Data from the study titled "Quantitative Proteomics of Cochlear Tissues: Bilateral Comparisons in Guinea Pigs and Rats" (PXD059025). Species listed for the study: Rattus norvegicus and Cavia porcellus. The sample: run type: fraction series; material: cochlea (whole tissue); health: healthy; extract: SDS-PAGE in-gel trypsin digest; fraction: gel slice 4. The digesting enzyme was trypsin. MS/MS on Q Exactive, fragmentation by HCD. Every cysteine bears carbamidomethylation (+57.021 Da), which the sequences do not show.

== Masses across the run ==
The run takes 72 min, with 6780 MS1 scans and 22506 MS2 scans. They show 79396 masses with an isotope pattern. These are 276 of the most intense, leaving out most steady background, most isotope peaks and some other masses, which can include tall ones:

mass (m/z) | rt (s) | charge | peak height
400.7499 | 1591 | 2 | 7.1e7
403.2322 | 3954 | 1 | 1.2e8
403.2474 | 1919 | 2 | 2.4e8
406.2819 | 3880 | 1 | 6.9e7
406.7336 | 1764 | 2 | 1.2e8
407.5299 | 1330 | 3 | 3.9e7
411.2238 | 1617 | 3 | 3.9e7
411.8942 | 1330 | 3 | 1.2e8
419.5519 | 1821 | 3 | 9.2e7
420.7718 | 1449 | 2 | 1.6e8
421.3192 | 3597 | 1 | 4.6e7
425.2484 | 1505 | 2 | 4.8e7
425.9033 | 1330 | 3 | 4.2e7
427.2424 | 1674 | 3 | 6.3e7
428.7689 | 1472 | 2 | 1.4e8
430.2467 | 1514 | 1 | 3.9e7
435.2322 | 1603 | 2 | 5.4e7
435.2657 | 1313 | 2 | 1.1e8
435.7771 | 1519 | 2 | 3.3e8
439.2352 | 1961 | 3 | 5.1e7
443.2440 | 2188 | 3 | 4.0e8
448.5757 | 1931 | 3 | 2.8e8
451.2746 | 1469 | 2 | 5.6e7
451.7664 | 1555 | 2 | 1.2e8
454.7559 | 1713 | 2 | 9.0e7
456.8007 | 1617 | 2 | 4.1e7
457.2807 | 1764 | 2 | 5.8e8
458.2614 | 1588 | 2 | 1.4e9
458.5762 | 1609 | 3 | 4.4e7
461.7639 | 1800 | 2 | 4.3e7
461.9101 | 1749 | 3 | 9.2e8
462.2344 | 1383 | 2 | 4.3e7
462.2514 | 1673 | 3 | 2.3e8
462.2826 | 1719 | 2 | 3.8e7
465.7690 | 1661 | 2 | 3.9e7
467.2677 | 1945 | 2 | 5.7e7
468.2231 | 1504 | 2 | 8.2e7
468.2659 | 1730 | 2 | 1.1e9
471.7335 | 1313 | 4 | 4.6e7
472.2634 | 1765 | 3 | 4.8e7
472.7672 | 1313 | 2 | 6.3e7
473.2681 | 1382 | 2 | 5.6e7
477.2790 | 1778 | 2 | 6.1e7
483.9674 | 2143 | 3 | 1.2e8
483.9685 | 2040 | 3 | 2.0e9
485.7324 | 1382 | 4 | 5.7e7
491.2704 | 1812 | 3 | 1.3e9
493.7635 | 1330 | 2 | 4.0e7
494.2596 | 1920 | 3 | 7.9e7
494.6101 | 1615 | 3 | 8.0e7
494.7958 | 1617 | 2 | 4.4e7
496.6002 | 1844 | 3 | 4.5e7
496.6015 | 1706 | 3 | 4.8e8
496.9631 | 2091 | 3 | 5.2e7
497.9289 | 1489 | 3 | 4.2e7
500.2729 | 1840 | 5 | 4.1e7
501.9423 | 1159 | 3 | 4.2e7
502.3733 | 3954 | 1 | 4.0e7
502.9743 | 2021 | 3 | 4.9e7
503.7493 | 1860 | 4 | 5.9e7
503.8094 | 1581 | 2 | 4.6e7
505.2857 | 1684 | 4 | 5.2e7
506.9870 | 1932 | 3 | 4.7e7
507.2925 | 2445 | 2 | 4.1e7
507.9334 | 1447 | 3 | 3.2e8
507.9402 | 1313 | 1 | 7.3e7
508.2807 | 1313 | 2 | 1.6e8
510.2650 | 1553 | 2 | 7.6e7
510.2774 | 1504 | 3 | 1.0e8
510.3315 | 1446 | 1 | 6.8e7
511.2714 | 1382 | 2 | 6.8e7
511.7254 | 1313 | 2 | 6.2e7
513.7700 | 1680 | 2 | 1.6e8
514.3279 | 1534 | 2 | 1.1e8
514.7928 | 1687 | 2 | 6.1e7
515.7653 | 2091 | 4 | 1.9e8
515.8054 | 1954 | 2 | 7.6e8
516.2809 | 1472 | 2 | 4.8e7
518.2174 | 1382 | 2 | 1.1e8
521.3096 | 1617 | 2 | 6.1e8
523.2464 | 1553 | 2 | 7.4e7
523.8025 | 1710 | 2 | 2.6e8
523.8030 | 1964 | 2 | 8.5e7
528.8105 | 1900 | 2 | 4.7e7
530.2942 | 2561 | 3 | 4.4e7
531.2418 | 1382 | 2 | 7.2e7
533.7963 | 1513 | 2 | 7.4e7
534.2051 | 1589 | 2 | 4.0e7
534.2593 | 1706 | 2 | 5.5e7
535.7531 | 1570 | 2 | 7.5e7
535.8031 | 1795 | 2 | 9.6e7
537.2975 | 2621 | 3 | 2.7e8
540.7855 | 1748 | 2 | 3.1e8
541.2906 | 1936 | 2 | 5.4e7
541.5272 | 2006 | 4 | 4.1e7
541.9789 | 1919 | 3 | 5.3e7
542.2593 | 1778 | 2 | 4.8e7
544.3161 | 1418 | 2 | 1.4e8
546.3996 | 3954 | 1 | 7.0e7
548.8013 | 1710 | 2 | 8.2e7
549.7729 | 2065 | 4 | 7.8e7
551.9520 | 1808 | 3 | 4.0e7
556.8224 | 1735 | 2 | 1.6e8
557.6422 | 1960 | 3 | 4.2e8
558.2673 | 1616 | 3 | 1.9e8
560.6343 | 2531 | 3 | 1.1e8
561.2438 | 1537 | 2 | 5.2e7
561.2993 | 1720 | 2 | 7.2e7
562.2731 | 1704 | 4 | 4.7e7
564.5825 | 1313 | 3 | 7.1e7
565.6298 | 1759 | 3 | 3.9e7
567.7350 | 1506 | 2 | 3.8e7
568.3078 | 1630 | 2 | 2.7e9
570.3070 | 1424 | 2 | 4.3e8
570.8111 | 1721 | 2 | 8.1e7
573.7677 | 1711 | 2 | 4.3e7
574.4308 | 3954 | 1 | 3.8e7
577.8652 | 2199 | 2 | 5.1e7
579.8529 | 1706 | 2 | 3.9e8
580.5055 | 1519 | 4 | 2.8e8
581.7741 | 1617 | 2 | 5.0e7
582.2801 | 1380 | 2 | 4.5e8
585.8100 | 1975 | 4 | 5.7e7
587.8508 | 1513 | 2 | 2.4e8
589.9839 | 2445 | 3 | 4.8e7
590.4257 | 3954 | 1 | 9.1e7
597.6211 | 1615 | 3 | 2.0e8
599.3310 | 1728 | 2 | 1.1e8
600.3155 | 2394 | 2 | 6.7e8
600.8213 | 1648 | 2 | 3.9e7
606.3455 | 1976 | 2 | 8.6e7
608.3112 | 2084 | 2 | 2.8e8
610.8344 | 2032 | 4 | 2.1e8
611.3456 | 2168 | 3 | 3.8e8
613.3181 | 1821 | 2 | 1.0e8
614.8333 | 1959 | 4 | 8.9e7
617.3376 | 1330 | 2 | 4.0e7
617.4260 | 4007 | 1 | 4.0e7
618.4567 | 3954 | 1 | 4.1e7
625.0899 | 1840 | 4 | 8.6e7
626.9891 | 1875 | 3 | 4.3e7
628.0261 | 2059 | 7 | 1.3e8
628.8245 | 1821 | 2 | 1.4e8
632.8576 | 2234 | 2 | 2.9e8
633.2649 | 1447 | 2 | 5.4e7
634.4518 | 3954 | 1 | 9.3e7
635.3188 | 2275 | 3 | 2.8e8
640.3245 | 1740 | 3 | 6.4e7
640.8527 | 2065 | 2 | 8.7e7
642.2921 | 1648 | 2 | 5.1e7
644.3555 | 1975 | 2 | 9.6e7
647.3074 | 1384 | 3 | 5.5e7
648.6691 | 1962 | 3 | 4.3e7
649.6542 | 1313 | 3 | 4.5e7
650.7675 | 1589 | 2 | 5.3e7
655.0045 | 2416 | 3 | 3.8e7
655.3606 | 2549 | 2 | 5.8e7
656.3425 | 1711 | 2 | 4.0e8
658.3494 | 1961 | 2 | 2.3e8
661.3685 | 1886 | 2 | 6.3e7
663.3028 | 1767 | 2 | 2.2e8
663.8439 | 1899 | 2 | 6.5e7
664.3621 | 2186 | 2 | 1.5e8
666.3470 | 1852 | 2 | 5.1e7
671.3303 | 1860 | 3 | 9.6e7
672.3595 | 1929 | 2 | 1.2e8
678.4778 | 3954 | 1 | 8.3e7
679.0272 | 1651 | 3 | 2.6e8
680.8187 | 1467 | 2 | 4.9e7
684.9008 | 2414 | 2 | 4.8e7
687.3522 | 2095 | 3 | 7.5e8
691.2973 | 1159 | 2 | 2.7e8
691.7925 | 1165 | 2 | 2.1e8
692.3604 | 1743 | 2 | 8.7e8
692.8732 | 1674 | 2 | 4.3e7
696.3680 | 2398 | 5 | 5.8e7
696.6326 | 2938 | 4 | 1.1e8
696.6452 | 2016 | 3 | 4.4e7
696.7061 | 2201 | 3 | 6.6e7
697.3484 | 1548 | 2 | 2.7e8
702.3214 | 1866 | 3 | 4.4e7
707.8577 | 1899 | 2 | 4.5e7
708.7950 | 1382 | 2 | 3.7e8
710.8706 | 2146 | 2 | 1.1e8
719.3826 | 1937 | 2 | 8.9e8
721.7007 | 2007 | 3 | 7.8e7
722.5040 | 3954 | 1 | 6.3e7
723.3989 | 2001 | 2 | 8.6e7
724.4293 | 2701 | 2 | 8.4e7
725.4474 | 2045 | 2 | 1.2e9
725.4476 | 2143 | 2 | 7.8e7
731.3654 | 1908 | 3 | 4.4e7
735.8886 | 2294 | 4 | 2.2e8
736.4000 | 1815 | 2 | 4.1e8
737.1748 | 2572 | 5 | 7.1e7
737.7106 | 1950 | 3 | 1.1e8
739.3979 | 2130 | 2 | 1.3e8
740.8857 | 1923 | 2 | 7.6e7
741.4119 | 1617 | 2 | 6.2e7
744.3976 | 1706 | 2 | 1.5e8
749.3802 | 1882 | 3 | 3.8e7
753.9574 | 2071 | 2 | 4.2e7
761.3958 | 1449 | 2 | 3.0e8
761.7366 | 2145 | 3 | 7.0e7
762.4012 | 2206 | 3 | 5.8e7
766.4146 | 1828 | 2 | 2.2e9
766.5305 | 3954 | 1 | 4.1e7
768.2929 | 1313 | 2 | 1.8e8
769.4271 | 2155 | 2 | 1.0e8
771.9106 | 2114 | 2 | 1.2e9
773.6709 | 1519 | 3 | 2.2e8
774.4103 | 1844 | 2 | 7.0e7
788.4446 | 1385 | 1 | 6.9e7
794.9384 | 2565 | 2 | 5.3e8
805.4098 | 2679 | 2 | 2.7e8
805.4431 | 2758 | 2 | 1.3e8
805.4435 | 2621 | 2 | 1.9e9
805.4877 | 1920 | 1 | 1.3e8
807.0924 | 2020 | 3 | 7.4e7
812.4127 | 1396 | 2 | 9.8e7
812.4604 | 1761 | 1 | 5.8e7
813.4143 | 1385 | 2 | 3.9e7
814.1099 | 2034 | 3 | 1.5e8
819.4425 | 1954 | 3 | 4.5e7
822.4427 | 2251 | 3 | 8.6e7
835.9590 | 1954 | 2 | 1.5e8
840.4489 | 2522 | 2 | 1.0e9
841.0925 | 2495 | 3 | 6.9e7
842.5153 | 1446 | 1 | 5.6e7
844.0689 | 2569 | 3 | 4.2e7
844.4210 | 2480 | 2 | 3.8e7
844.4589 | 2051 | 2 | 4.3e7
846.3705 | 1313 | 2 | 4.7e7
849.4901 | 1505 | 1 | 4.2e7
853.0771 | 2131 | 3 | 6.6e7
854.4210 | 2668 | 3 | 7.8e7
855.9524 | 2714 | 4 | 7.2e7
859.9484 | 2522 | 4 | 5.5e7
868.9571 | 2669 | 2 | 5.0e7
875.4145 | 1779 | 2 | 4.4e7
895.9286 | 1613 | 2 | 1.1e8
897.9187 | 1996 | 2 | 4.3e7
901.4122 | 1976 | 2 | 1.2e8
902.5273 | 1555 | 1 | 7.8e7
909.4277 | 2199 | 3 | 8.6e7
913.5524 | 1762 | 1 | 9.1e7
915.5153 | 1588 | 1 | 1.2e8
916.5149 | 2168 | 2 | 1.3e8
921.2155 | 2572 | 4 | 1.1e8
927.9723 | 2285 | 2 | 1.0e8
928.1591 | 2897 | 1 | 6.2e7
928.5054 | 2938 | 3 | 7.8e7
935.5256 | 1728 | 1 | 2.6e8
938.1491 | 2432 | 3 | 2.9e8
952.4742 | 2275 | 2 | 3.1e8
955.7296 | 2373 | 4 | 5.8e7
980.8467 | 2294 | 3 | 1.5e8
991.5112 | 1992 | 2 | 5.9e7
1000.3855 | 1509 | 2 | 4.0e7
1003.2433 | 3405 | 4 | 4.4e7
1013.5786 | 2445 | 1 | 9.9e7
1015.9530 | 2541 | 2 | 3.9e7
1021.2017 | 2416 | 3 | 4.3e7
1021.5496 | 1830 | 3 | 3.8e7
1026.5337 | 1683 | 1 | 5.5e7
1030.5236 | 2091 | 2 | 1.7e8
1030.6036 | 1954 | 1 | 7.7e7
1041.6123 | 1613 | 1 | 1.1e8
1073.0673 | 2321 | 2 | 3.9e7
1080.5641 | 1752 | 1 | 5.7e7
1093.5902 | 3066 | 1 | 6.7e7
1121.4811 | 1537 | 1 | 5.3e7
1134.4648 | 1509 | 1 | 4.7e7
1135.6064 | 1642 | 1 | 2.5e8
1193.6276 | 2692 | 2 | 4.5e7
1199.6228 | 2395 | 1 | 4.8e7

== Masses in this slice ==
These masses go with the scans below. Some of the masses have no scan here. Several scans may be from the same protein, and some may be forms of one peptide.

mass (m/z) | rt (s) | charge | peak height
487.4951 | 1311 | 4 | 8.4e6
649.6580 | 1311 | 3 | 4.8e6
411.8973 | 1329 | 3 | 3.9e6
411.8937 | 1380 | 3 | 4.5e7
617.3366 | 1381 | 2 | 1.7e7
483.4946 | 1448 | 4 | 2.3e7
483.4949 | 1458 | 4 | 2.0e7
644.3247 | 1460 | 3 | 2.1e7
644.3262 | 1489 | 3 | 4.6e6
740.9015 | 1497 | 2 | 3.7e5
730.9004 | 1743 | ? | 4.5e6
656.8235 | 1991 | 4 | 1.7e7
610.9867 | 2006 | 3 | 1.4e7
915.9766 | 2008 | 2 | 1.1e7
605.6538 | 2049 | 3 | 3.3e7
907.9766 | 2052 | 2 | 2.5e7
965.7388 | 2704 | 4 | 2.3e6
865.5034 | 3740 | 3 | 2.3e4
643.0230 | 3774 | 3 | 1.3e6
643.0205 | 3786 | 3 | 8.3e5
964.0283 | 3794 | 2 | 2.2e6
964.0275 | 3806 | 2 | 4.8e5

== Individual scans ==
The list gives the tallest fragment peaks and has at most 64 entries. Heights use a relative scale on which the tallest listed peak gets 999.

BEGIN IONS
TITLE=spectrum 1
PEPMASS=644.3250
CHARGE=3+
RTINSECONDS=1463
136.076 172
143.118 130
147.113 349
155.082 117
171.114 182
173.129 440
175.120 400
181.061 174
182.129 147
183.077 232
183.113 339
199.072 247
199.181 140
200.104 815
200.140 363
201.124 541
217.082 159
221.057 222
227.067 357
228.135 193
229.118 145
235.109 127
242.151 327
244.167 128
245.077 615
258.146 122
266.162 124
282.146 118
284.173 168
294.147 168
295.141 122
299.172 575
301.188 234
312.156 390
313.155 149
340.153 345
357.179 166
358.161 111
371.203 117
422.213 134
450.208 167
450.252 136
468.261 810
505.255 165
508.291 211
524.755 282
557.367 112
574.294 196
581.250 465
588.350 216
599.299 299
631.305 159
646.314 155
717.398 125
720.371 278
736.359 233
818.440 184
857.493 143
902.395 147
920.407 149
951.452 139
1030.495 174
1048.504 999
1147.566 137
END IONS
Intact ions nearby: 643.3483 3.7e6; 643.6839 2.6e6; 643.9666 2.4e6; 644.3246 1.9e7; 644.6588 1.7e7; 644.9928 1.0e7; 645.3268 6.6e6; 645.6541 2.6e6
Assigned peaks: 147.113 [y1], 217.082 [a2], 227.067 [b2-H2O], 245.077 [b2], 266.162 [y2-H2O], 284.173 [y2], 299.172 [int(QVA)], 340.153 [b3-H2O], 357.179 [int(DIQ)], 358.161 [b3], 371.203 [y3], 450.208 [int(PSQH)], 450.252 [y4-H2O], 468.261 [y4], 524.755 [y9²⁺], 574.294 [y10²⁺], 581.250 [int(PSQHM)], 599.299 [y5], 736.359 [y6], 951.452 [y8], 1030.495 [y9-H2O], 1048.504 [y9], 1147.566 [y10]
Ranking:
  EDIQVAQVPSQHMPSHK 0.99
Source protein: Serine proteinase inhibitor A3K (SERPINA3K, P22323)

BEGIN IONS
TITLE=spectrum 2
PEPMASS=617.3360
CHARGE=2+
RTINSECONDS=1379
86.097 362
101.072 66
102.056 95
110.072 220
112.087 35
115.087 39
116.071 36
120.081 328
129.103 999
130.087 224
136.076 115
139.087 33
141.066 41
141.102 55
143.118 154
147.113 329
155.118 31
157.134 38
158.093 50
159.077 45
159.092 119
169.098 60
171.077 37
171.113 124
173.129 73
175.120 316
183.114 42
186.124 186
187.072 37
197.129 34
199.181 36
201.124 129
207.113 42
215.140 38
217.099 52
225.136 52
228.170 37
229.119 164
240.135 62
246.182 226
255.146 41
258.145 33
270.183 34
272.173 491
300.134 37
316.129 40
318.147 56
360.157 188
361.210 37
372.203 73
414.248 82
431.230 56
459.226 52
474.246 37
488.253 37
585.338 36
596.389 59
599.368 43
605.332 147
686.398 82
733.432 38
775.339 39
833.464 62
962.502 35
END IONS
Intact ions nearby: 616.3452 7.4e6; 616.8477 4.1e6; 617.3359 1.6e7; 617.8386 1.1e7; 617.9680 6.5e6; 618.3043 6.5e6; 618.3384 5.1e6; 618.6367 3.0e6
Assigned peaks: 102.056 [E immonium], 120.081 [F immonium], 129.103 [y1-H2O], 130.087 [y1-NH3], 147.113 [y1], 159.092 [W immonium], 169.098 [b2-NH3], 186.124 [b2], 228.170 [y2-H2O], 246.182 [y2], 360.157 [int(PFD)], 361.210 [y3], 372.203 [b3], 459.226 [int(PFDV)], 488.253 [int(KPFD)], 605.332 [y5], 733.432 [y6]
Ranking:
  GKWEKPFDVK 0.99
Source protein: Serine proteinase inhibitor A3K (SERPINA3K, P22323) (or a close relative)

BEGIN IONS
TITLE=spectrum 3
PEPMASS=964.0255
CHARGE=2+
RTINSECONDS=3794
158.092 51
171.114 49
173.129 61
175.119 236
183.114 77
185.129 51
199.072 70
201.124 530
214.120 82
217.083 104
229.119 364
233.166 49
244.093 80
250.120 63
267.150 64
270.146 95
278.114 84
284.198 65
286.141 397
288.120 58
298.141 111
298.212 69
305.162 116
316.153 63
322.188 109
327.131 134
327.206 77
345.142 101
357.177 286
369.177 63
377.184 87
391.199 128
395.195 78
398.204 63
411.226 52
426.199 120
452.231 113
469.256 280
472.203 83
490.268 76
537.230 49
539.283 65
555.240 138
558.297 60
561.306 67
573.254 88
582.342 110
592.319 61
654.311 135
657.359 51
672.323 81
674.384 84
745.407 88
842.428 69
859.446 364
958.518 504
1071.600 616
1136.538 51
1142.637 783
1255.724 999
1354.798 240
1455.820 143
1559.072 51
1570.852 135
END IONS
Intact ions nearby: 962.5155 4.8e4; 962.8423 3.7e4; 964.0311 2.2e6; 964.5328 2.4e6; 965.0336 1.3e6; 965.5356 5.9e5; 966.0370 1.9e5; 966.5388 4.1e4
Assigned peaks: 158.092 [y1-NH3], 171.114 [int(LG)], 175.119 [y1], 185.129 [int(LA)], 199.072 [int(DT-H2O)], 201.124 [a2], 214.120 [int(VN)], 217.083 [int(DT)], 229.119 [b2], 244.093 [int(GAD)], 250.120 [int(NY-CO)], 278.114 [int(NY)], 284.198 [int(VLA)], 286.141 [b3], 288.120 [int(ADT)], 298.141 [int(DTV-H2O)], 298.212 [int(LAL)], 305.162 [y2-NH3], 316.153 [int(DTV)], 322.188 [y2], 327.206 [int(LVN)], 345.142 [int(GADT)], 357.177 [b4], 377.184 [int(VNY)], 391.199 [int(NYI)], 452.231 [y3-NH3], 469.256 [y3], 472.203 [b5], 490.268 [int(LVNY)], 555.240 [b6-H2O], 573.254 [b6], 582.342 [y4], 654.311 [b7-H2O], 672.323 [b7], 745.407 [y5], 842.428 [y6-NH3], 859.446 [y6], 958.518 [y7], 1071.600 [y8], 1142.637 [y9], 1255.724 [y10], 1354.798 [y11], 1570.852 [y13]
Ranking:
  DLGADTVLALVNYIFFR 0.99
Source protein: Serine proteinase inhibitor A3K (SERPINA3K, P22323)

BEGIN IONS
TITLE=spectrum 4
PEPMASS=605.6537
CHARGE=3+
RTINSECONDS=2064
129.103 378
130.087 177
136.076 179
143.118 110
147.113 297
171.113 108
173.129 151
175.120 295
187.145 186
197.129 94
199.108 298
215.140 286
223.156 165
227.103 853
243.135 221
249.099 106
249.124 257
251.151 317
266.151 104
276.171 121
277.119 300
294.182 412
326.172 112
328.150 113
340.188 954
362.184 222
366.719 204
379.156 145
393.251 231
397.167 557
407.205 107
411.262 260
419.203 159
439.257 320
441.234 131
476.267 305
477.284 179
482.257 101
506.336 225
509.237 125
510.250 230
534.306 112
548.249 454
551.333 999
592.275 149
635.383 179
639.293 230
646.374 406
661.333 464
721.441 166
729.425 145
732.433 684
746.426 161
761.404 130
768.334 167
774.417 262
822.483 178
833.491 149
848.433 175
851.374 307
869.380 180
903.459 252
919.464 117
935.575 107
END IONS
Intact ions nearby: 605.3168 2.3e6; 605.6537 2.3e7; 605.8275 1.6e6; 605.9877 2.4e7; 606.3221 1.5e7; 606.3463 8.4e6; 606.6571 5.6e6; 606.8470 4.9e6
Assigned peaks: 129.103 [y1-H2O], 130.087 [y1-NH3], 147.113 [y1], 197.129 [y3²⁺], 276.171 [y2-H2O], 294.182 [y2], 328.150 [int(TPE)], 340.188 [int(PEL)], 366.719 [y6²⁺], 379.156 [b3-H2O], 393.251 [y3], 397.167 [b3], 439.257 [int(PELV)], 441.234 [int(LTPE)], 482.257 [a4], 506.336 [y4], 509.237 [int(HLEE)], 510.250 [b4], 635.383 [y5], 639.293 [b5], 732.433 [y6], 768.334 [b6], 851.374 [b7-H2O], 869.380 [b7]
Ranking:
  MQHLEETLTPELVFK 0.99
Source protein: Serine proteinase inhibitor A3K (SERPINA3K, P22323)

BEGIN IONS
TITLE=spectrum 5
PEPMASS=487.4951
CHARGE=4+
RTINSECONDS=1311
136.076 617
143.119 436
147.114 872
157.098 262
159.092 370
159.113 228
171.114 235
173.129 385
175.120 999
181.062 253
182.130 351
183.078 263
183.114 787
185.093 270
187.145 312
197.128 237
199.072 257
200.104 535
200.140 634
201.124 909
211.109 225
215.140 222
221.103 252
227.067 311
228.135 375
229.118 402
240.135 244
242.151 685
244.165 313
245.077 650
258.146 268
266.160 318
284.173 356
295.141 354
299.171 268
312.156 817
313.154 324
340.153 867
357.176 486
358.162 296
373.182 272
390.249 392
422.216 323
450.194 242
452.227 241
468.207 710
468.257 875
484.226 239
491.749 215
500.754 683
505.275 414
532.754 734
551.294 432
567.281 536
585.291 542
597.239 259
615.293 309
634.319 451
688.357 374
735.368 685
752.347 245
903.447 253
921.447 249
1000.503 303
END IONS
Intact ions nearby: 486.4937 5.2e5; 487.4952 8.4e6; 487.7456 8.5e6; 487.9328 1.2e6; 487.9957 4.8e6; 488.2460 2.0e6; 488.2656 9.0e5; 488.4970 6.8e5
Compared with scan 1, this peptide measures about 16.00 Da heavier. The peaks in common include that scan's b2, b3, y1, y2 and y4. Moved by the same mass, divided by the ion's charge: that scan's y5 to 615.293, y6 to 752.347, y9²⁺ to 532.754.
Assigned peaks: 147.114 [y1], 227.067 [b2-H2O], 245.077 [b2], 266.160 [y2-H2O], 284.173 [y2], 295.141 [int(PSQ-H2O)], 299.171 [int(QVA)], 313.154 [int(PSQ)], 340.153 [b3-H2O], 357.176 [int(DIQ)], 358.162 [b3], 452.227 [y8-CH4SO²⁺], 468.207 [b4-H2O], 468.257 [y4], 484.226 [y8²⁺], 500.754 [y9-CH4SO²⁺], 532.754 [y9²⁺], 551.294 [y5-CH4SO], 567.281 [b5-H2O], 585.291 [b5], 615.293 [y5], 688.357 [y6-CH4SO], 752.347 [y6], 903.447 [y8-CH4SO], 1000.503 [y9-CH4SO]
Ranking:
  EDIQVAQVPSQHM[Oxidation]PSHK 0.95
Source protein: Serine proteinase inhibitor A3K (SERPINA3K, P22323)

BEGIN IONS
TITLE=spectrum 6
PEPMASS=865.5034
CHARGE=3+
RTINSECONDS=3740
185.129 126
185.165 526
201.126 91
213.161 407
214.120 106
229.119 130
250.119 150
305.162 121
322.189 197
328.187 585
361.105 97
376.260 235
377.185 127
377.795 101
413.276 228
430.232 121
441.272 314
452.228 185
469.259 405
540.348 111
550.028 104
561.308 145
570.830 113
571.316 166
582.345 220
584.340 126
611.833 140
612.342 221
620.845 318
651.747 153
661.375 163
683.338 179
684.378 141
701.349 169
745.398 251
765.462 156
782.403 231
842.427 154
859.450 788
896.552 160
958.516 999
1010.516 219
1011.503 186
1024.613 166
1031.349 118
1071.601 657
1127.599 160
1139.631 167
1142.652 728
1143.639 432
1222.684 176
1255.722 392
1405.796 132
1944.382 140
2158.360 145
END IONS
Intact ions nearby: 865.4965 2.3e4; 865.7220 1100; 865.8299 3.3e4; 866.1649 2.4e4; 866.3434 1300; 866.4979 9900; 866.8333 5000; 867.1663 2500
Relative to scan 3, this peptide measures about 667.45 Da heavier. Recurring here: scan 3's y3, y4, y5, y6, y7, y8, y9 and y10. Shifted by that mass: scan 3's b2 to 896.552 (b8 here), b4 to 1024.613 (b10 here), b5 to 1139.631 (b11 here).
Assigned peaks: 185.129 [int(LA)], 185.165 [a2], 201.126 [int(TV)], 213.161 [b2], 214.120 [int(VN)], 229.119 [int(DL)], 305.162 [y2-NH3], 322.189 [y2], 328.187 [b3], 377.185 [int(VNY)], 413.276 [a4], 430.232 [y6²⁺], 441.272 [b4], 452.228 [y3-NH3], 469.259 [y3], 540.348 [b5], 561.308 [b11-H2O²⁺], 582.345 [y4], 611.833 [b12-H2O²⁺], 612.342 [b12-NH3²⁺], 620.845 [b12²⁺], 661.375 [b13-H2O²⁺], 745.398 [y5], 765.462 [b7-H2O], 842.427 [y6-NH3], 859.450 [y6], 896.552 [b8], 958.516 [y7], 1024.613 [b10], 1071.601 [y8], 1139.631 [b11], 1142.652 [y9], 1222.684 [b12-H2O], 1255.722 [y10]
Ranking:
  IVDLVKDLGADTVLALVNYIFFR 0.99
Source protein: Serine proteinase inhibitor A3K (SERPINA3K, P22323)

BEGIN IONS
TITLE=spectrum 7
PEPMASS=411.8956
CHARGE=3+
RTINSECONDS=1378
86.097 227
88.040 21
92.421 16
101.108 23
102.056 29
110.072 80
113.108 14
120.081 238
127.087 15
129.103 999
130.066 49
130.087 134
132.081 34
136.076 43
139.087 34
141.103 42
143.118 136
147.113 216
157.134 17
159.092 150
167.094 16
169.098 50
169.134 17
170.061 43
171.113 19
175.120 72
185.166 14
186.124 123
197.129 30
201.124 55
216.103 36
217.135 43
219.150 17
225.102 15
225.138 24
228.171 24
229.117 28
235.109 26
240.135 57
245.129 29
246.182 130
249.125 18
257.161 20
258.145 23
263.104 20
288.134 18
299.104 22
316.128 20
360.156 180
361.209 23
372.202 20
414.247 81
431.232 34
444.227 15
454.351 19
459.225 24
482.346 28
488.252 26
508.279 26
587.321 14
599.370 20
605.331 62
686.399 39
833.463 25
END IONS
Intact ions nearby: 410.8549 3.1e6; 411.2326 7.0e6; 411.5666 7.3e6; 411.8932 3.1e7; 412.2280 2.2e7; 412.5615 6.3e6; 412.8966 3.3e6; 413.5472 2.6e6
The same neutral mass as scan 2, in a different charge state and at about the same time. The peaks in common include scan 2's b2, b3, y1, y2, y3 and y5.
Assigned peaks: 88.040 [D immonium], 101.108 [K immonium], 102.056 [E immonium], 120.081 [F immonium], 129.103 [y1-H2O], 130.087 [y1-NH3], 147.113 [y1], 159.092 [W immonium], 169.098 [b2-NH3], 186.124 [b2], 228.171 [y2-H2O], 246.182 [y2], 360.156 [int(PFD)], 361.209 [y3], 372.202 [b3], 444.227 [int(KWE)], 459.225 [int(PFDV)], 488.252 [int(KPFD)], 508.279 [y4], 587.321 [y5-H2O], 605.331 [y5]
Ranking:
  GKWEKPFDVK 0.99
Source protein: Serine proteinase inhibitor A3K (SERPINA3K, P22323) (or a close relative)

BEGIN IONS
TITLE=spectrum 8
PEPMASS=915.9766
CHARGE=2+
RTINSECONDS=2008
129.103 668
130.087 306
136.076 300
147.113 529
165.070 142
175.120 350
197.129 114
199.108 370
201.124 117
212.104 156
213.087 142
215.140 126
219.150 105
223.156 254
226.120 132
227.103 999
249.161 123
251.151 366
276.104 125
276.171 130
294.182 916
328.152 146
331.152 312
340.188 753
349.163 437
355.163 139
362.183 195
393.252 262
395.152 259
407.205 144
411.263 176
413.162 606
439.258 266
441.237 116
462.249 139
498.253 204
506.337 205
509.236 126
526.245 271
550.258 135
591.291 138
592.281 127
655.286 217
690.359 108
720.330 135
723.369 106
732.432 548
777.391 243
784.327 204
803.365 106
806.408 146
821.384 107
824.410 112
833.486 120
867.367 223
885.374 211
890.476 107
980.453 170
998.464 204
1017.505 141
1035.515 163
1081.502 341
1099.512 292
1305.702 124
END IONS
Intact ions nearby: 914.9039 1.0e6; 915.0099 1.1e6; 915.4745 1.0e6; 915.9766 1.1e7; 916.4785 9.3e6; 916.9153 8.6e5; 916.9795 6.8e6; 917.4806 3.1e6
Against scan 4, the neutral mass is about 16.00 Da heavier. The peaks in common include that scan's y1, y2, y3, y4 and y6. Moved by the same mass: scan 4's b3 to 413.162, b4 to 526.245, b5 to 655.286, b6 to 784.327, b7 to 885.374.
Assigned peaks: 129.103 [y1-H2O], 130.087 [y1-NH3], 147.113 [y1], 212.104 [b2-CH4SO], 276.104 [b2], 276.171 [y2-H2O], 294.182 [y2], 328.152 [int(TPE)], 340.188 [int(PEL)], 349.163 [b3-CH4SO], 393.252 [y3], 395.152 [b3-H2O], 413.162 [b3], 439.258 [int(PELV)], 441.237 [int(LTPE)], 462.249 [b4-CH4SO], 498.253 [a4], 506.337 [y4], 509.236 [int(HLEE)], 526.245 [b4], 550.258 [b9²⁺], 591.291 [b5-CH4SO], 655.286 [b5], 720.330 [b6-CH4SO], 732.432 [y6], 784.327 [b6], 821.384 [b7-CH4SO], 833.486 [y7], 867.367 [b7-H2O], 885.374 [b7], 980.453 [b8-H2O], 998.464 [b8], 1035.515 [b9-CH4SO], 1081.502 [b9-H2O], 1099.512 [b9], 1305.702 [y11]
Ranking:
  M[Oxidation]QHLEETLTPELVFK 0.99
Source protein: Serine proteinase inhibitor A3K (SERPINA3K, P22323)

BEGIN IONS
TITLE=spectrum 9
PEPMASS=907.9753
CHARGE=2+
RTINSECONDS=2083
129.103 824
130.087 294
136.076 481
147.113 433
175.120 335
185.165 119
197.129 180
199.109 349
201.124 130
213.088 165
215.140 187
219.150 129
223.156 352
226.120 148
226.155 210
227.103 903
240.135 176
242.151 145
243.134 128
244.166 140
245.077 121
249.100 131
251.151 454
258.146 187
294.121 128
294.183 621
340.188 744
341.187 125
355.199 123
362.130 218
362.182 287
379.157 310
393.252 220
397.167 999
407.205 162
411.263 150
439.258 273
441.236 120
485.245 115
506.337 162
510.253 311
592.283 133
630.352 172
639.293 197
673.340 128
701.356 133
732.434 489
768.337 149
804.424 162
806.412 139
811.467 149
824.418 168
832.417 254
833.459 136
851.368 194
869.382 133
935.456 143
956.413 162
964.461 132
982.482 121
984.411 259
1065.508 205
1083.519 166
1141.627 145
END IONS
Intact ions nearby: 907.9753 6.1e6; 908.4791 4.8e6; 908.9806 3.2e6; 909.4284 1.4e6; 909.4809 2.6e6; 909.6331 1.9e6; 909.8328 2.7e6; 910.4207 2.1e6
Same neutral mass as scan 4, at another charge and at about the same time. The peaks in common include that scan's b5, b6, b7, y1, y2, y3, y4 and y6.
Assigned peaks: 129.103 [y1-H2O], 130.087 [y1-NH3], 147.113 [y1], 294.183 [y2], 340.188 [int(PEL)], 379.157 [b3-H2O], 393.252 [y3], 397.167 [b3], 439.258 [int(PELV)], 441.236 [int(LTPE)], 506.337 [y4], 510.253 [b4], 639.293 [b5], 732.434 [y6], 768.337 [b6], 833.459 [y14-H2O²⁺], 851.368 [b7-H2O], 869.382 [b7], 964.461 [b8-H2O], 982.482 [b8], 1065.508 [b9-H2O], 1083.519 [b9]
Ranking:
  MQHLEETLTPELVFK 0.99
Source protein: Serine proteinase inhibitor A3K (SERPINA3K, P22323)

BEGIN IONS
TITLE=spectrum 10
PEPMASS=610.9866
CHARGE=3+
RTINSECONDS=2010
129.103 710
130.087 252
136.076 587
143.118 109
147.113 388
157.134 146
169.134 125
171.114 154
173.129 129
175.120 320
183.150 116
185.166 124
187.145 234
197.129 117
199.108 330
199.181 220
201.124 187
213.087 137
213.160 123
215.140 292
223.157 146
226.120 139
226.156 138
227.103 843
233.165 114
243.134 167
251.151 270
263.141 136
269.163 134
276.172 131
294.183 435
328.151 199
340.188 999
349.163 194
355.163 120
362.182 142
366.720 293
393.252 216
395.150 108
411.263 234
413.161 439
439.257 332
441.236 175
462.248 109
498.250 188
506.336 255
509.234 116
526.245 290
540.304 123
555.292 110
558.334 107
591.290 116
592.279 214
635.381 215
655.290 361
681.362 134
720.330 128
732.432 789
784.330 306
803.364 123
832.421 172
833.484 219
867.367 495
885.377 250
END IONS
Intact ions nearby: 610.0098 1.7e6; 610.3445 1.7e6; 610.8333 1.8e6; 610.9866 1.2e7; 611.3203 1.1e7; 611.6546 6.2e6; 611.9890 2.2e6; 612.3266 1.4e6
Same neutral mass as scan 8, at another charge and at about the same time. Recurring here: scan 8's b6, b7, y1, y2, y3, y4, y6 and y7.
Assigned peaks: 129.103 [y1-H2O], 130.087 [y1-NH3], 147.113 [y1], 197.129 [y3²⁺], 276.172 [y2-H2O], 294.183 [y2], 328.151 [b5²⁺], 340.188 [int(PEL)], 349.163 [b3-CH4SO], 366.720 [y6²⁺], 393.252 [y3], 395.150 [b3-H2O], 413.161 [b3], 439.257 [int(PELV)], 441.236 [int(LTPE)], 462.248 [b4-CH4SO], 498.250 [a4], 506.336 [y4], 509.234 [int(HLEE)], 526.245 [b4], 591.290 [b5-CH4SO], 635.381 [y5], 655.290 [b5], 720.330 [b6-CH4SO], 732.432 [y6], 784.330 [b6], 833.484 [y7], 867.367 [b7-H2O], 885.377 [b7]
Ranking:
  M[Oxidation]QHLEETLTPELVFK 0.99
Source protein: Serine proteinase inhibitor A3K (SERPINA3K, P22323)

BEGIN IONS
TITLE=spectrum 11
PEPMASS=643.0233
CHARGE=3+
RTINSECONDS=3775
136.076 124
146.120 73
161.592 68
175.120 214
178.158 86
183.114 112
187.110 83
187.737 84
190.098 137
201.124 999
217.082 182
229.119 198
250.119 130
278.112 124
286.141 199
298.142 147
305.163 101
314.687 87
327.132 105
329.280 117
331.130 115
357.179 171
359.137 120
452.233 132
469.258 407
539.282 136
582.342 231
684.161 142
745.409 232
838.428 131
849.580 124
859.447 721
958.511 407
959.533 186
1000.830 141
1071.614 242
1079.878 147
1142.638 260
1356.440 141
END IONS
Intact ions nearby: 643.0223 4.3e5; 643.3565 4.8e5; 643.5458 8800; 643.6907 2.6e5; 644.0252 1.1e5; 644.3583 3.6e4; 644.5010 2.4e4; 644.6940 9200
Same neutral mass as scan 3, in a different charge state and at about the same time. Recurring here: scan 3's y1, y3, y4, y5, y6, y7, y8 and y9.
Assigned peaks: 136.076 [Y immonium], 175.120 [y1], 201.124 [a2], 217.082 [int(DT)], 229.119 [b2], 250.119 [int(NY-CO)], 278.112 [int(NY)], 286.141 [b3], 305.163 [y2-NH3], 357.179 [b4], 452.233 [y3-NH3], 469.258 [y3], 582.342 [y4], 745.409 [y5], 838.428 [b9-H2O], 859.447 [y6], 958.511 [y7], 1071.614 [y8], 1142.638 [y9]
Ranking:
  DLGADTVLALVNYIFFR 0.99
Source protein: Serine proteinase inhibitor A3K (SERPINA3K, P22323)

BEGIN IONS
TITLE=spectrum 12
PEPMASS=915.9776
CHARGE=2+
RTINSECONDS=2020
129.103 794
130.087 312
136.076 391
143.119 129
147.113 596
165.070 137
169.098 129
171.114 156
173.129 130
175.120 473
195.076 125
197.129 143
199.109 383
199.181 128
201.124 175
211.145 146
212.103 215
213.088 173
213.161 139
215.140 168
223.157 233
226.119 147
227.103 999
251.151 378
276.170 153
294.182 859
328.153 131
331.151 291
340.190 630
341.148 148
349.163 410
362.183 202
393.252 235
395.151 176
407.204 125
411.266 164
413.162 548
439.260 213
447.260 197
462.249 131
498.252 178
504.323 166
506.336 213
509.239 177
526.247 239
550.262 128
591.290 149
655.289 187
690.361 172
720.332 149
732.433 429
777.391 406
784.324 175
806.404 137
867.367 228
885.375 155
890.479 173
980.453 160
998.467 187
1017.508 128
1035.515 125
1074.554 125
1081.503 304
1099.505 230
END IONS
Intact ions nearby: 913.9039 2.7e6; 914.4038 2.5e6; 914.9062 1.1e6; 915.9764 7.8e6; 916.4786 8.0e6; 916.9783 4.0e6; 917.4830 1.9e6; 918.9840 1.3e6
Same precursor as scan 8 and at about the same time. Shared peaks include that scan's b8, b9, b9²⁺, y1, y2, y3, y4 and y6.
Assigned peaks: 129.103 [y1-H2O], 130.087 [y1-NH3], 147.113 [y1], 212.103 [b2-CH4SO], 276.170 [y2-H2O], 294.182 [y2], 328.153 [int(TPE)], 340.190 [int(PEL)], 349.163 [b3-CH4SO], 393.252 [y3], 395.151 [b3-H2O], 413.162 [b3], 439.260 [int(PELV)], 462.249 [b4-CH4SO], 498.252 [a4], 506.336 [y4], 509.239 [int(HLEE)], 526.247 [b4], 550.262 [b9²⁺], 591.290 [b5-CH4SO], 655.289 [b5], 720.332 [b6-CH4SO], 732.433 [y6], 784.324 [b6], 867.367 [b7-H2O], 885.375 [b7], 980.453 [b8-H2O], 998.467 [b8], 1035.515 [b9-CH4SO], 1081.503 [b9-H2O], 1099.505 [b9]
Ranking:
  M[Oxidation]QHLEETLTPELVFK 0.98
Source protein: Serine proteinase inhibitor A3K (SERPINA3K, P22323)

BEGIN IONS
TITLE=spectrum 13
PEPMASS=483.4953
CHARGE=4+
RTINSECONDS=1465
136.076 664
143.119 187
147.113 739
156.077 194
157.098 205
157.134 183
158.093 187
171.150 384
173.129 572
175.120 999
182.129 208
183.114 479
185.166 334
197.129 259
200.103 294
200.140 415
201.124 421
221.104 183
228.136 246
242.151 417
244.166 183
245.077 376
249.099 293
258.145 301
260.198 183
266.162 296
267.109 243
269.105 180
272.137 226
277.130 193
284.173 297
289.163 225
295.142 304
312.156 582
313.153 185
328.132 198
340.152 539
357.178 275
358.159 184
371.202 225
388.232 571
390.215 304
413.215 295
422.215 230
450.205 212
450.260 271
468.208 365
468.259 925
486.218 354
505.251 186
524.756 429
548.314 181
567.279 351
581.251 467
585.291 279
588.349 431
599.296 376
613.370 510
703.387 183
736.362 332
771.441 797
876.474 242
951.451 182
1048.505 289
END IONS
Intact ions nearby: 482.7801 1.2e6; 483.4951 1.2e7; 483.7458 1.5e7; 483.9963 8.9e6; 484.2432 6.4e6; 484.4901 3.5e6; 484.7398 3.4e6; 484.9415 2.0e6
The same neutral mass as scan 1, in a different charge state and at about the same time. The peaks in common include scan 1's y2, y3, y4, y5, y6, y8, y9 and y9²⁺.
Assigned peaks: 147.113 [y1], 245.077 [b2], 266.162 [y2-H2O], 284.173 [y2], 295.142 [int(PSQ-H2O)], 313.153 [int(PSQ)], 340.152 [b3-H2O], 357.178 [int(DIQ)], 358.159 [b3], 371.202 [y3], 468.208 [b4-H2O], 468.259 [y4], 486.218 [b4], 524.756 [y9²⁺], 567.279 [b5-H2O], 581.251 [int(PSQHM)], 585.291 [b5], 599.296 [y5], 736.362 [y6], 951.451 [y8], 1048.505 [y9]
Ranking:
  EDIQVAQVPSQHMPSHK 0.99
Source protein: Serine proteinase inhibitor A3K (SERPINA3K, P22323)

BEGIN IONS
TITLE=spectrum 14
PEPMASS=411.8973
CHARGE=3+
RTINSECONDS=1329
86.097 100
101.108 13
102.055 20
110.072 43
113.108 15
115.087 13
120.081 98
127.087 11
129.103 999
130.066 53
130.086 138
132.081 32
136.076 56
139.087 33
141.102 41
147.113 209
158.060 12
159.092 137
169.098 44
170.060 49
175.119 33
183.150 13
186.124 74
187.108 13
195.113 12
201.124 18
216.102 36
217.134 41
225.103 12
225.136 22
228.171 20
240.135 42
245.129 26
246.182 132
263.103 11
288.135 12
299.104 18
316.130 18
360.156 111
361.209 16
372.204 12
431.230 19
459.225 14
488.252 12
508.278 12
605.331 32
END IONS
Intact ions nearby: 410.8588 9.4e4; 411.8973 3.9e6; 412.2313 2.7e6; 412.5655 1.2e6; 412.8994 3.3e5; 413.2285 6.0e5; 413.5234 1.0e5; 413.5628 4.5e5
Same precursor as scan 7. Recurring here: that scan's b2, b3, y1, y2, y3, y4 and y5.
Assigned peaks: 101.108 [K immonium], 102.055 [E immonium], 120.081 [F immonium], 129.103 [y1-H2O], 130.086 [y1-NH3], 147.113 [y1], 159.092 [W immonium], 169.098 [b2-NH3], 186.124 [b2], 228.171 [y2-H2O], 246.182 [y2], 360.156 [int(PFD)], 361.209 [y3], 372.204 [b3], 459.225 [int(PFDV)], 488.252 [int(KPFD)], 508.278 [y4], 605.331 [y5]
Ranking:
  GKWEKPFDVK 0.99
Source protein: Serine proteinase inhibitor A3K (SERPINA3K, P22323) (or a close relative)

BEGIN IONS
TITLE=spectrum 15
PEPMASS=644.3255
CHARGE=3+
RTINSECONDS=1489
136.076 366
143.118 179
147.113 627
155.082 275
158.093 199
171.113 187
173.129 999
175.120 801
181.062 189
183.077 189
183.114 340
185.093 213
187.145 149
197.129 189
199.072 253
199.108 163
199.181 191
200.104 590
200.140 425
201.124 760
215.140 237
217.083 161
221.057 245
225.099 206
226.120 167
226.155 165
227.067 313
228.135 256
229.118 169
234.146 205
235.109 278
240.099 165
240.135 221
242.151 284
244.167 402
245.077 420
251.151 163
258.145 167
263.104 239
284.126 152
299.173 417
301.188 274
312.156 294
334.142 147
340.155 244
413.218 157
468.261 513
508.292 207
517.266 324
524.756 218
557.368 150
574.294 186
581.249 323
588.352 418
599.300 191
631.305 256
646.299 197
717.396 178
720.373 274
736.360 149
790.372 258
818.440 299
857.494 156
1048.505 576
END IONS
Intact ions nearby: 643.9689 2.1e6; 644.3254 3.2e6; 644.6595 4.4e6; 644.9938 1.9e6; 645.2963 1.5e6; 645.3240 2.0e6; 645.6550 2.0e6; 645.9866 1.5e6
Same precursor as scan 1 and at about the same time. Shared peaks include scan 1's b2, y1, y4, y5, y6, y9, y9²⁺ and y10²⁺.
Assigned peaks: 147.113 [y1], 217.083 [a2], 226.120 [y4-NH3²⁺], 227.067 [b2-H2O], 245.077 [b2], 299.173 [int(QVA)], 340.155 [b3-H2O], 468.261 [y4], 524.756 [y9²⁺], 574.294 [y10²⁺], 581.249 [int(PSQHM)], 599.300 [y5], 736.360 [y6], 1048.505 [y9]
Ranking:
  EDIQVAQVPSQHMPSHK 0.90
Source protein: Serine proteinase inhibitor A3K (SERPINA3K, P22323)

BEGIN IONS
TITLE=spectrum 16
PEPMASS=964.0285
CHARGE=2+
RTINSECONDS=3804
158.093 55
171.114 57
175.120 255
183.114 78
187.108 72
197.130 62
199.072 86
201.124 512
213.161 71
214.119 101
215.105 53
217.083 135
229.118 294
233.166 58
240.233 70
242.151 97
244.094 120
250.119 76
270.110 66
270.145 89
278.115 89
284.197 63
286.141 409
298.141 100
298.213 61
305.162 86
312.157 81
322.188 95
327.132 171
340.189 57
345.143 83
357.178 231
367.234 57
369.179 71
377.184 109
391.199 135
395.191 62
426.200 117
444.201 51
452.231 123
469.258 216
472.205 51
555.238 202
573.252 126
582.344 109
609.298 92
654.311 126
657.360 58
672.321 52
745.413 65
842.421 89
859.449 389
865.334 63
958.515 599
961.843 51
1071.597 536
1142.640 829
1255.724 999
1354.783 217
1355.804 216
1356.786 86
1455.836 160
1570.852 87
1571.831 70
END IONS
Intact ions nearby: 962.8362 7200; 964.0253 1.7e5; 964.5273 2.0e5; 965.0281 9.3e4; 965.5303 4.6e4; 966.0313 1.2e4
Same neutral mass as scan 11, at another charge and at about the same time. The peaks in common include that scan's y1, y3, y4, y5, y6, y7, y8 and y9.
Assigned peaks: 158.093 [y1-NH3], 171.114 [int(LG)], 175.120 [y1], 199.072 [int(DT-H2O)], 201.124 [a2], 213.161 [int(VL)], 214.119 [int(VN)], 217.083 [int(DT)], 229.118 [b2], 242.151 [int(LGA)], 244.094 [int(GAD)], 250.119 [int(NY-CO)], 278.115 [int(NY)], 284.197 [int(VLA)], 286.141 [b3], 298.213 [int(LAL)], 305.162 [y2-NH3], 322.188 [y2], 345.143 [int(GADT)], 357.178 [b4], 377.184 [int(VNY)], 391.199 [int(NYI)], 452.231 [y3-NH3], 469.258 [y3], 472.205 [b5], 555.238 [b6-H2O], 573.252 [b6], 582.344 [y4], 654.311 [b7-H2O], 672.321 [b7], 745.413 [y5], 842.421 [y6-NH3], 859.449 [y6], 958.515 [y7], 1071.597 [y8], 1142.640 [y9], 1255.724 [y10], 1354.783 [y11], 1455.836 [y12], 1570.852 [y13]
Ranking:
  DLGADTVLALVNYIFFR 0.99
Source protein: Serine proteinase inhibitor A3K (SERPINA3K, P22323)

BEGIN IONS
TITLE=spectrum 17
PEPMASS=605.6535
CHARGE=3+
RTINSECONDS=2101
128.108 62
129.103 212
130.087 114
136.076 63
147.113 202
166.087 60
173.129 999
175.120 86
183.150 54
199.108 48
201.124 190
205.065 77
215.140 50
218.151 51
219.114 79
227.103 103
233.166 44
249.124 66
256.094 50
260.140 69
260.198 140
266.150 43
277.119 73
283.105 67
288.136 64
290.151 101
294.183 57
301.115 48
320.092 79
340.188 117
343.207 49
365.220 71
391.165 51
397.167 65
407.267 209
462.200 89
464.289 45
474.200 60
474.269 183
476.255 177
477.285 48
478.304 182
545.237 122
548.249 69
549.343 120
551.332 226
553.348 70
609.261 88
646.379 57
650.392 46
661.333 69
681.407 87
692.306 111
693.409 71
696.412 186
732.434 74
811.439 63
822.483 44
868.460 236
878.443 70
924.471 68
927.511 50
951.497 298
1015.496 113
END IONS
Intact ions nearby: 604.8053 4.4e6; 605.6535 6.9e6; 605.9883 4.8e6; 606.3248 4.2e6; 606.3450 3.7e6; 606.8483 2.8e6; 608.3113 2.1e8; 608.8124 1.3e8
The same precursor as scan 4. Shared peaks include that scan's b3, y1, y2 and y6.
Assigned peaks: 129.103 [y1-H2O], 130.087 [y1-NH3], 147.113 [y1], 294.183 [y2], 397.167 [b3], 732.434 [y6]
Ranking:
  MQHLEETLTPELVFK 0.90
Source protein: Serine proteinase inhibitor A3K (SERPINA3K, P22323)

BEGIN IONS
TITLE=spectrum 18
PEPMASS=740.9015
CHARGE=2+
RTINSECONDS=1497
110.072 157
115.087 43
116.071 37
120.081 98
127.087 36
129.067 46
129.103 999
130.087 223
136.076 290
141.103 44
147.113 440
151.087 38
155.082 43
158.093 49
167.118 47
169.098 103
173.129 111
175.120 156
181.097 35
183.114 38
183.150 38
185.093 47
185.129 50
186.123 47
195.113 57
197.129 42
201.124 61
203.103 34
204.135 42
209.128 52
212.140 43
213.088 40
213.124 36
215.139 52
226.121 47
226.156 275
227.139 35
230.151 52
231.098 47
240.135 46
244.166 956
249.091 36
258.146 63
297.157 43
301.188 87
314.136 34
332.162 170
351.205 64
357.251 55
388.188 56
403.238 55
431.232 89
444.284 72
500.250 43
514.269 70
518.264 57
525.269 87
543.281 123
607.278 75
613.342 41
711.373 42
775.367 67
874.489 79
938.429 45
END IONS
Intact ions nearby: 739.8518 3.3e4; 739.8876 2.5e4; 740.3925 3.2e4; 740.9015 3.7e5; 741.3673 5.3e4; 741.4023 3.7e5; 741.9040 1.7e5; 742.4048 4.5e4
Assigned peaks: 129.103 [y1-H2O], 130.087 [y1-NH3], 136.076 [Y immonium], 147.113 [y1], 212.140 [b2-H2O], 213.124 [b2-NH3], 226.156 [y2-H2O], 227.139 [y2-NH3], 230.151 [b2], 244.166 [y2], 332.162 [int(PAY)], 357.251 [y3], 388.188 [b7²⁺], 431.232 [int(PAYV)], 444.284 [y4], 518.264 [int(PAYVS)], 543.281 [b5-CH4SO], 607.278 [b5], 711.373 [b7-CH4SO], 775.367 [b7], 938.429 [b8]
Ranking:
  KTETM[Oxidation]PAYVSLPK 0.90
Source protein: Serine proteinase inhibitor A3K (SERPINA3K, P22323)

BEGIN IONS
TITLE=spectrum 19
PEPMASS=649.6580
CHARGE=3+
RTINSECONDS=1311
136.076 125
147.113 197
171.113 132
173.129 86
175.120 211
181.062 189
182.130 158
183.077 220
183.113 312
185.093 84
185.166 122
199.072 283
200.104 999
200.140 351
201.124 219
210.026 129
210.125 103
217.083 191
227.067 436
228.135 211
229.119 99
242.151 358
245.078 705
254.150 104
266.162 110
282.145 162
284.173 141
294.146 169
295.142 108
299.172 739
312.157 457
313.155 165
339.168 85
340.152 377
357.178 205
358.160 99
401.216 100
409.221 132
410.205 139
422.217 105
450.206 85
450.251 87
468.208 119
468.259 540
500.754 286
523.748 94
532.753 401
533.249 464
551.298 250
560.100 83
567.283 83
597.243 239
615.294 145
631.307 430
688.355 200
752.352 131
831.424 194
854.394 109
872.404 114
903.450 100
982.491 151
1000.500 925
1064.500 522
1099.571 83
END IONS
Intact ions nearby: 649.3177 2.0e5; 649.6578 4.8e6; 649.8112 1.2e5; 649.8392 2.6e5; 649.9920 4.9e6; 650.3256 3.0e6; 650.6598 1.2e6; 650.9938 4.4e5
Same neutral mass as scan 5, in a different charge state and at about the same time. Shared peaks include scan 5's b2, b3, y1, y2, y4, y5, y6 and y9²⁺.
Assigned peaks: 147.113 [y1], 217.083 [a2], 227.067 [b2-H2O], 245.078 [b2], 266.162 [y2-H2O], 284.173 [y2], 299.172 [int(QVA)], 340.152 [b3-H2O], 357.178 [int(DIQ)], 358.160 [b3], 450.251 [y4-H2O], 468.208 [b4-H2O], 468.259 [y4], 500.754 [y9-CH4SO²⁺], 523.748 [y9-H2O²⁺], 532.753 [y9²⁺], 551.298 [y5-CH4SO], 567.283 [b5-H2O], 597.243 [int(PSQHM[Oxidation])], 615.294 [y5], 688.355 [y6-CH4SO], 752.352 [y6], 903.450 [y8-CH4SO], 1000.500 [y9-CH4SO], 1064.500 [y9], 1099.571 [y10-CH4SO]
Ranking:
  EDIQVAQVPSQHM[Oxidation]PSHK 0.98
Source protein: Serine proteinase inhibitor A3K (SERPINA3K, P22323)

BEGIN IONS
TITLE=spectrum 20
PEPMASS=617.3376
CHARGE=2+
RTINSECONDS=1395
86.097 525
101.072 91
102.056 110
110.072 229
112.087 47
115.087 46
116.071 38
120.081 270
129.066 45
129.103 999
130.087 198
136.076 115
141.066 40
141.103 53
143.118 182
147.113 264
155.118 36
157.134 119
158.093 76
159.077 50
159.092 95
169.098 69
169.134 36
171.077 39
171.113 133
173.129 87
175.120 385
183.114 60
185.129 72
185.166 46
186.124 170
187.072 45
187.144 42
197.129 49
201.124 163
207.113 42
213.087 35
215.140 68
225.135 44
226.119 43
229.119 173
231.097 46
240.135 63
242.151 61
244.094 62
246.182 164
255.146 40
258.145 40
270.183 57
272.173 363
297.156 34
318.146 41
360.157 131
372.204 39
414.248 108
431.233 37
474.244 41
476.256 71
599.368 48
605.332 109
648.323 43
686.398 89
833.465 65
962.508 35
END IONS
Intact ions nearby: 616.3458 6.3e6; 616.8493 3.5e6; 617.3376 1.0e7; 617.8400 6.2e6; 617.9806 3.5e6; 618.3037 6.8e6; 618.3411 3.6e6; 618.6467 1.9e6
The same precursor as scan 2 and at about the same time. The peaks in common include scan 2's b2, b3, y1, y2 and y5.
Assigned peaks: 102.056 [E immonium], 120.081 [F immonium], 129.103 [y1-H2O], 130.087 [y1-NH3], 147.113 [y1], 159.092 [W immonium], 169.098 [b2-NH3], 186.124 [b2], 246.182 [y2], 372.204 [b3], 605.332 [y5]
Ranking:
  GKWEKPFDVK 0.95
Source protein: Serine proteinase inhibitor A3K (SERPINA3K, P22323) (or a close relative)

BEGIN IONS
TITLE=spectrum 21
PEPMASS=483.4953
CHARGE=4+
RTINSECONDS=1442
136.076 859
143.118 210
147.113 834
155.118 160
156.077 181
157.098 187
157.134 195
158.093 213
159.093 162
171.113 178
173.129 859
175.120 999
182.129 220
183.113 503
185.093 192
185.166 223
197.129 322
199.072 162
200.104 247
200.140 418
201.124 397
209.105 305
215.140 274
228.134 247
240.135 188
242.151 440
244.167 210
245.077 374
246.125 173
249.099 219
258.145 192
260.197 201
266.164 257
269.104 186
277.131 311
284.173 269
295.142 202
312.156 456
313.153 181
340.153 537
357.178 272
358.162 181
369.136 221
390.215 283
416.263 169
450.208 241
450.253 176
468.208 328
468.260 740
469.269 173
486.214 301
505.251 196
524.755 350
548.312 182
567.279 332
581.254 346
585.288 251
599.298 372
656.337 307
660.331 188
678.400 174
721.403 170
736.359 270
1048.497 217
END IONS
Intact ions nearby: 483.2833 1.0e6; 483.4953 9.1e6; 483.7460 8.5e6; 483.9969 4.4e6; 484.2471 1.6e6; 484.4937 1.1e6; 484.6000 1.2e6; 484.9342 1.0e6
Same precursor as scan 13 and at about the same time. Recurring here: that scan's b5, y1, y2, y4, y5, y6, y9 and y9²⁺.
Assigned peaks: 147.113 [y1], 245.077 [b2], 246.125 [y6³⁺], 266.164 [y2-H2O], 284.173 [y2], 295.142 [int(PSQ-H2O)], 313.153 [int(PSQ)], 340.153 [b3-H2O], 357.178 [int(DIQ)], 358.162 [b3], 450.208 [int(PSQH)], 450.253 [y4-H2O], 468.208 [b4-H2O], 468.260 [y4], 486.214 [b4], 524.755 [y9²⁺], 567.279 [b5-H2O], 581.254 [int(PSQHM)], 585.288 [b5], 599.298 [y5], 736.359 [y6], 1048.497 [y9]
Ranking:
  EDIQVAQVPSQHMPSHK 0.99
Source protein: Serine proteinase inhibitor A3K (SERPINA3K, P22323)

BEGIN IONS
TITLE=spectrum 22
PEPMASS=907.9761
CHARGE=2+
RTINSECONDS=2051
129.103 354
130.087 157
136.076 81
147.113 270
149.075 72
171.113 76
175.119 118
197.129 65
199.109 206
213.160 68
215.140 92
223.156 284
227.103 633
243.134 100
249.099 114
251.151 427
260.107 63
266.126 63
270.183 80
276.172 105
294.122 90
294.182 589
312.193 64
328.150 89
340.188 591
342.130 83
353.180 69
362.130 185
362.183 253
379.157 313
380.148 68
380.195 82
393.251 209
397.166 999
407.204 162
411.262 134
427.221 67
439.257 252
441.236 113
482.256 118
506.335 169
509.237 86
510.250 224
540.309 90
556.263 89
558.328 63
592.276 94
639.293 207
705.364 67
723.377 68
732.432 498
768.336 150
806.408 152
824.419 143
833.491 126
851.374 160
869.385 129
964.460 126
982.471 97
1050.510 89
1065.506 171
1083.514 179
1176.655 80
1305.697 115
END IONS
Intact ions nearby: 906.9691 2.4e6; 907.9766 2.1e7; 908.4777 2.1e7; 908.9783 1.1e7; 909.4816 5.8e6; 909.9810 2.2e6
Same neutral mass as scan 17, at another charge. Recurring here: scan 17's b3, y1, y2 and y6.
Assigned peaks: 129.103 [y1-H2O], 130.087 [y1-NH3], 147.113 [y1], 171.113 [int(TP-CO)], 197.129 [int(TL-H2O)], 199.109 [int(TP)], 213.160 [int(LV)], 215.140 [int(TL)], 223.156 [int(HL-CO)], 227.103 [int(PE)], 243.134 [int(LE)], 251.151 [int(HL)], 260.107 [b2], 266.126 [int(QH)], 276.172 [y2-H2O], 294.182 [y2], 312.193 [int(LTP)], 328.150 [int(TPE)], 340.188 [int(PEL)], 362.183 [int(HLE-H2O)], 379.157 [b3-H2O], 380.195 [int(HLE)], 393.251 [y3], 397.166 [b3], 439.257 [int(PELV)], 441.236 [int(LTPE)], 482.256 [a4], 506.335 [y4], 509.237 [int(HLEE)], 510.250 [b4], 639.293 [b5], 732.432 [y6], 768.336 [b6], 851.374 [b7-H2O], 869.385 [b7], 964.460 [b8-H2O], 982.471 [b8], 1065.506 [b9-H2O], 1083.514 [b9], 1176.655 [y10], 1305.697 [y11]
Ranking:
  MQHLEETLTPELVFK 0.99
Source protein: Serine proteinase inhibitor A3K (SERPINA3K, P22323)

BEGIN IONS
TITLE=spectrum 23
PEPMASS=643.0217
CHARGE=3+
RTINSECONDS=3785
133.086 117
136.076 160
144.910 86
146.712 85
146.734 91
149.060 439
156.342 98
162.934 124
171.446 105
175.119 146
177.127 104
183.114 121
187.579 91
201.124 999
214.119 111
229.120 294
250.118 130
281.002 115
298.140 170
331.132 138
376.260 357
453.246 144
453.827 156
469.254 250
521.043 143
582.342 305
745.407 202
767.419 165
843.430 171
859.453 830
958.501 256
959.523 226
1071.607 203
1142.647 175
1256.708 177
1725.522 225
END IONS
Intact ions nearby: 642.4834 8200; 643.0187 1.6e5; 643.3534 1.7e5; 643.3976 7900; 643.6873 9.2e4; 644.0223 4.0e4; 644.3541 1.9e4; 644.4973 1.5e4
Same neutral mass as scan 16, in a different charge state and at about the same time. Recurring here: scan 16's y1, y3, y4, y5, y6, y7, y8 and y9.
Assigned peaks: 136.076 [Y immonium], 175.119 [y1], 201.124 [a2], 214.119 [int(VN)], 229.120 [b2], 469.254 [y3], 582.342 [y4], 745.407 [y5], 859.453 [y6], 958.501 [y7], 1071.607 [y8], 1142.647 [y9]
Ranking:
  DLGADTVLALVNYIFFR 0.99
Source protein: Serine proteinase inhibitor A3K (SERPINA3K, P22323)

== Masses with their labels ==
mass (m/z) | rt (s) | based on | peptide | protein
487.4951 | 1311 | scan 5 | EDIQVAQVPSQHM[Oxidation]PSHK | SERPINA3K
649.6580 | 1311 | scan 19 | EDIQVAQVPSQHM[Oxidation]PSHK | SERPINA3K
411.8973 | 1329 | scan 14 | GKWEKPFDVK | SERPINA3K (or a close relative)
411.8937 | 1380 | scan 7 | GKWEKPFDVK | SERPINA3K (or a close relative)
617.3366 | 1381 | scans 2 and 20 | GKWEKPFDVK | SERPINA3K (or a close relative)
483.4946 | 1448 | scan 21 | EDIQVAQVPSQHMPSHK | SERPINA3K
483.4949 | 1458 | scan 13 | EDIQVAQVPSQHMPSHK | SERPINA3K
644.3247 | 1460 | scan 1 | EDIQVAQVPSQHMPSHK | SERPINA3K
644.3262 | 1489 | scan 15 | EDIQVAQVPSQHMPSHK | SERPINA3K
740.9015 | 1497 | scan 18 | KTETM[Oxidation]PAYVSLPK | SERPINA3K
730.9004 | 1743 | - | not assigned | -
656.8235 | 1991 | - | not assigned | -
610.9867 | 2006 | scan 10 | M[Oxidation]QHLEETLTPELVFK | SERPINA3K
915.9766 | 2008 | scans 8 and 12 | M[Oxidation]QHLEETLTPELVFK | SERPINA3K
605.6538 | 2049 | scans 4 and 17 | MQHLEETLTPELVFK | SERPINA3K
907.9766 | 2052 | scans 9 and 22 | MQHLEETLTPELVFK | SERPINA3K
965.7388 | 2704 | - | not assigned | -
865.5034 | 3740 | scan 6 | IVDLVKDLGADTVLALVNYIFFR | SERPINA3K
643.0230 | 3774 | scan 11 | DLGADTVLALVNYIFFR | SERPINA3K
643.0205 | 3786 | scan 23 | DLGADTVLALVNYIFFR | SERPINA3K
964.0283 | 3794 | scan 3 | DLGADTVLALVNYIFFR | SERPINA3K
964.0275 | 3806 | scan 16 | DLGADTVLALVNYIFFR | SERPINA3K

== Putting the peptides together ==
- Scans 1, 2, 3, 4, 5, 6, 7, 8, 9, 10, 11, 12, 13, 14, 15, 16, 17, 18, 19, 20, 21, 22 and 23: 6 peptides of Serine proteinase inhibitor A3K (SERPINA3K, P22323). These scans cover residues 25-41, 185-217, 276-290 and 294-306 of its 410 residues. 1 of the peptides could also come from a close relative.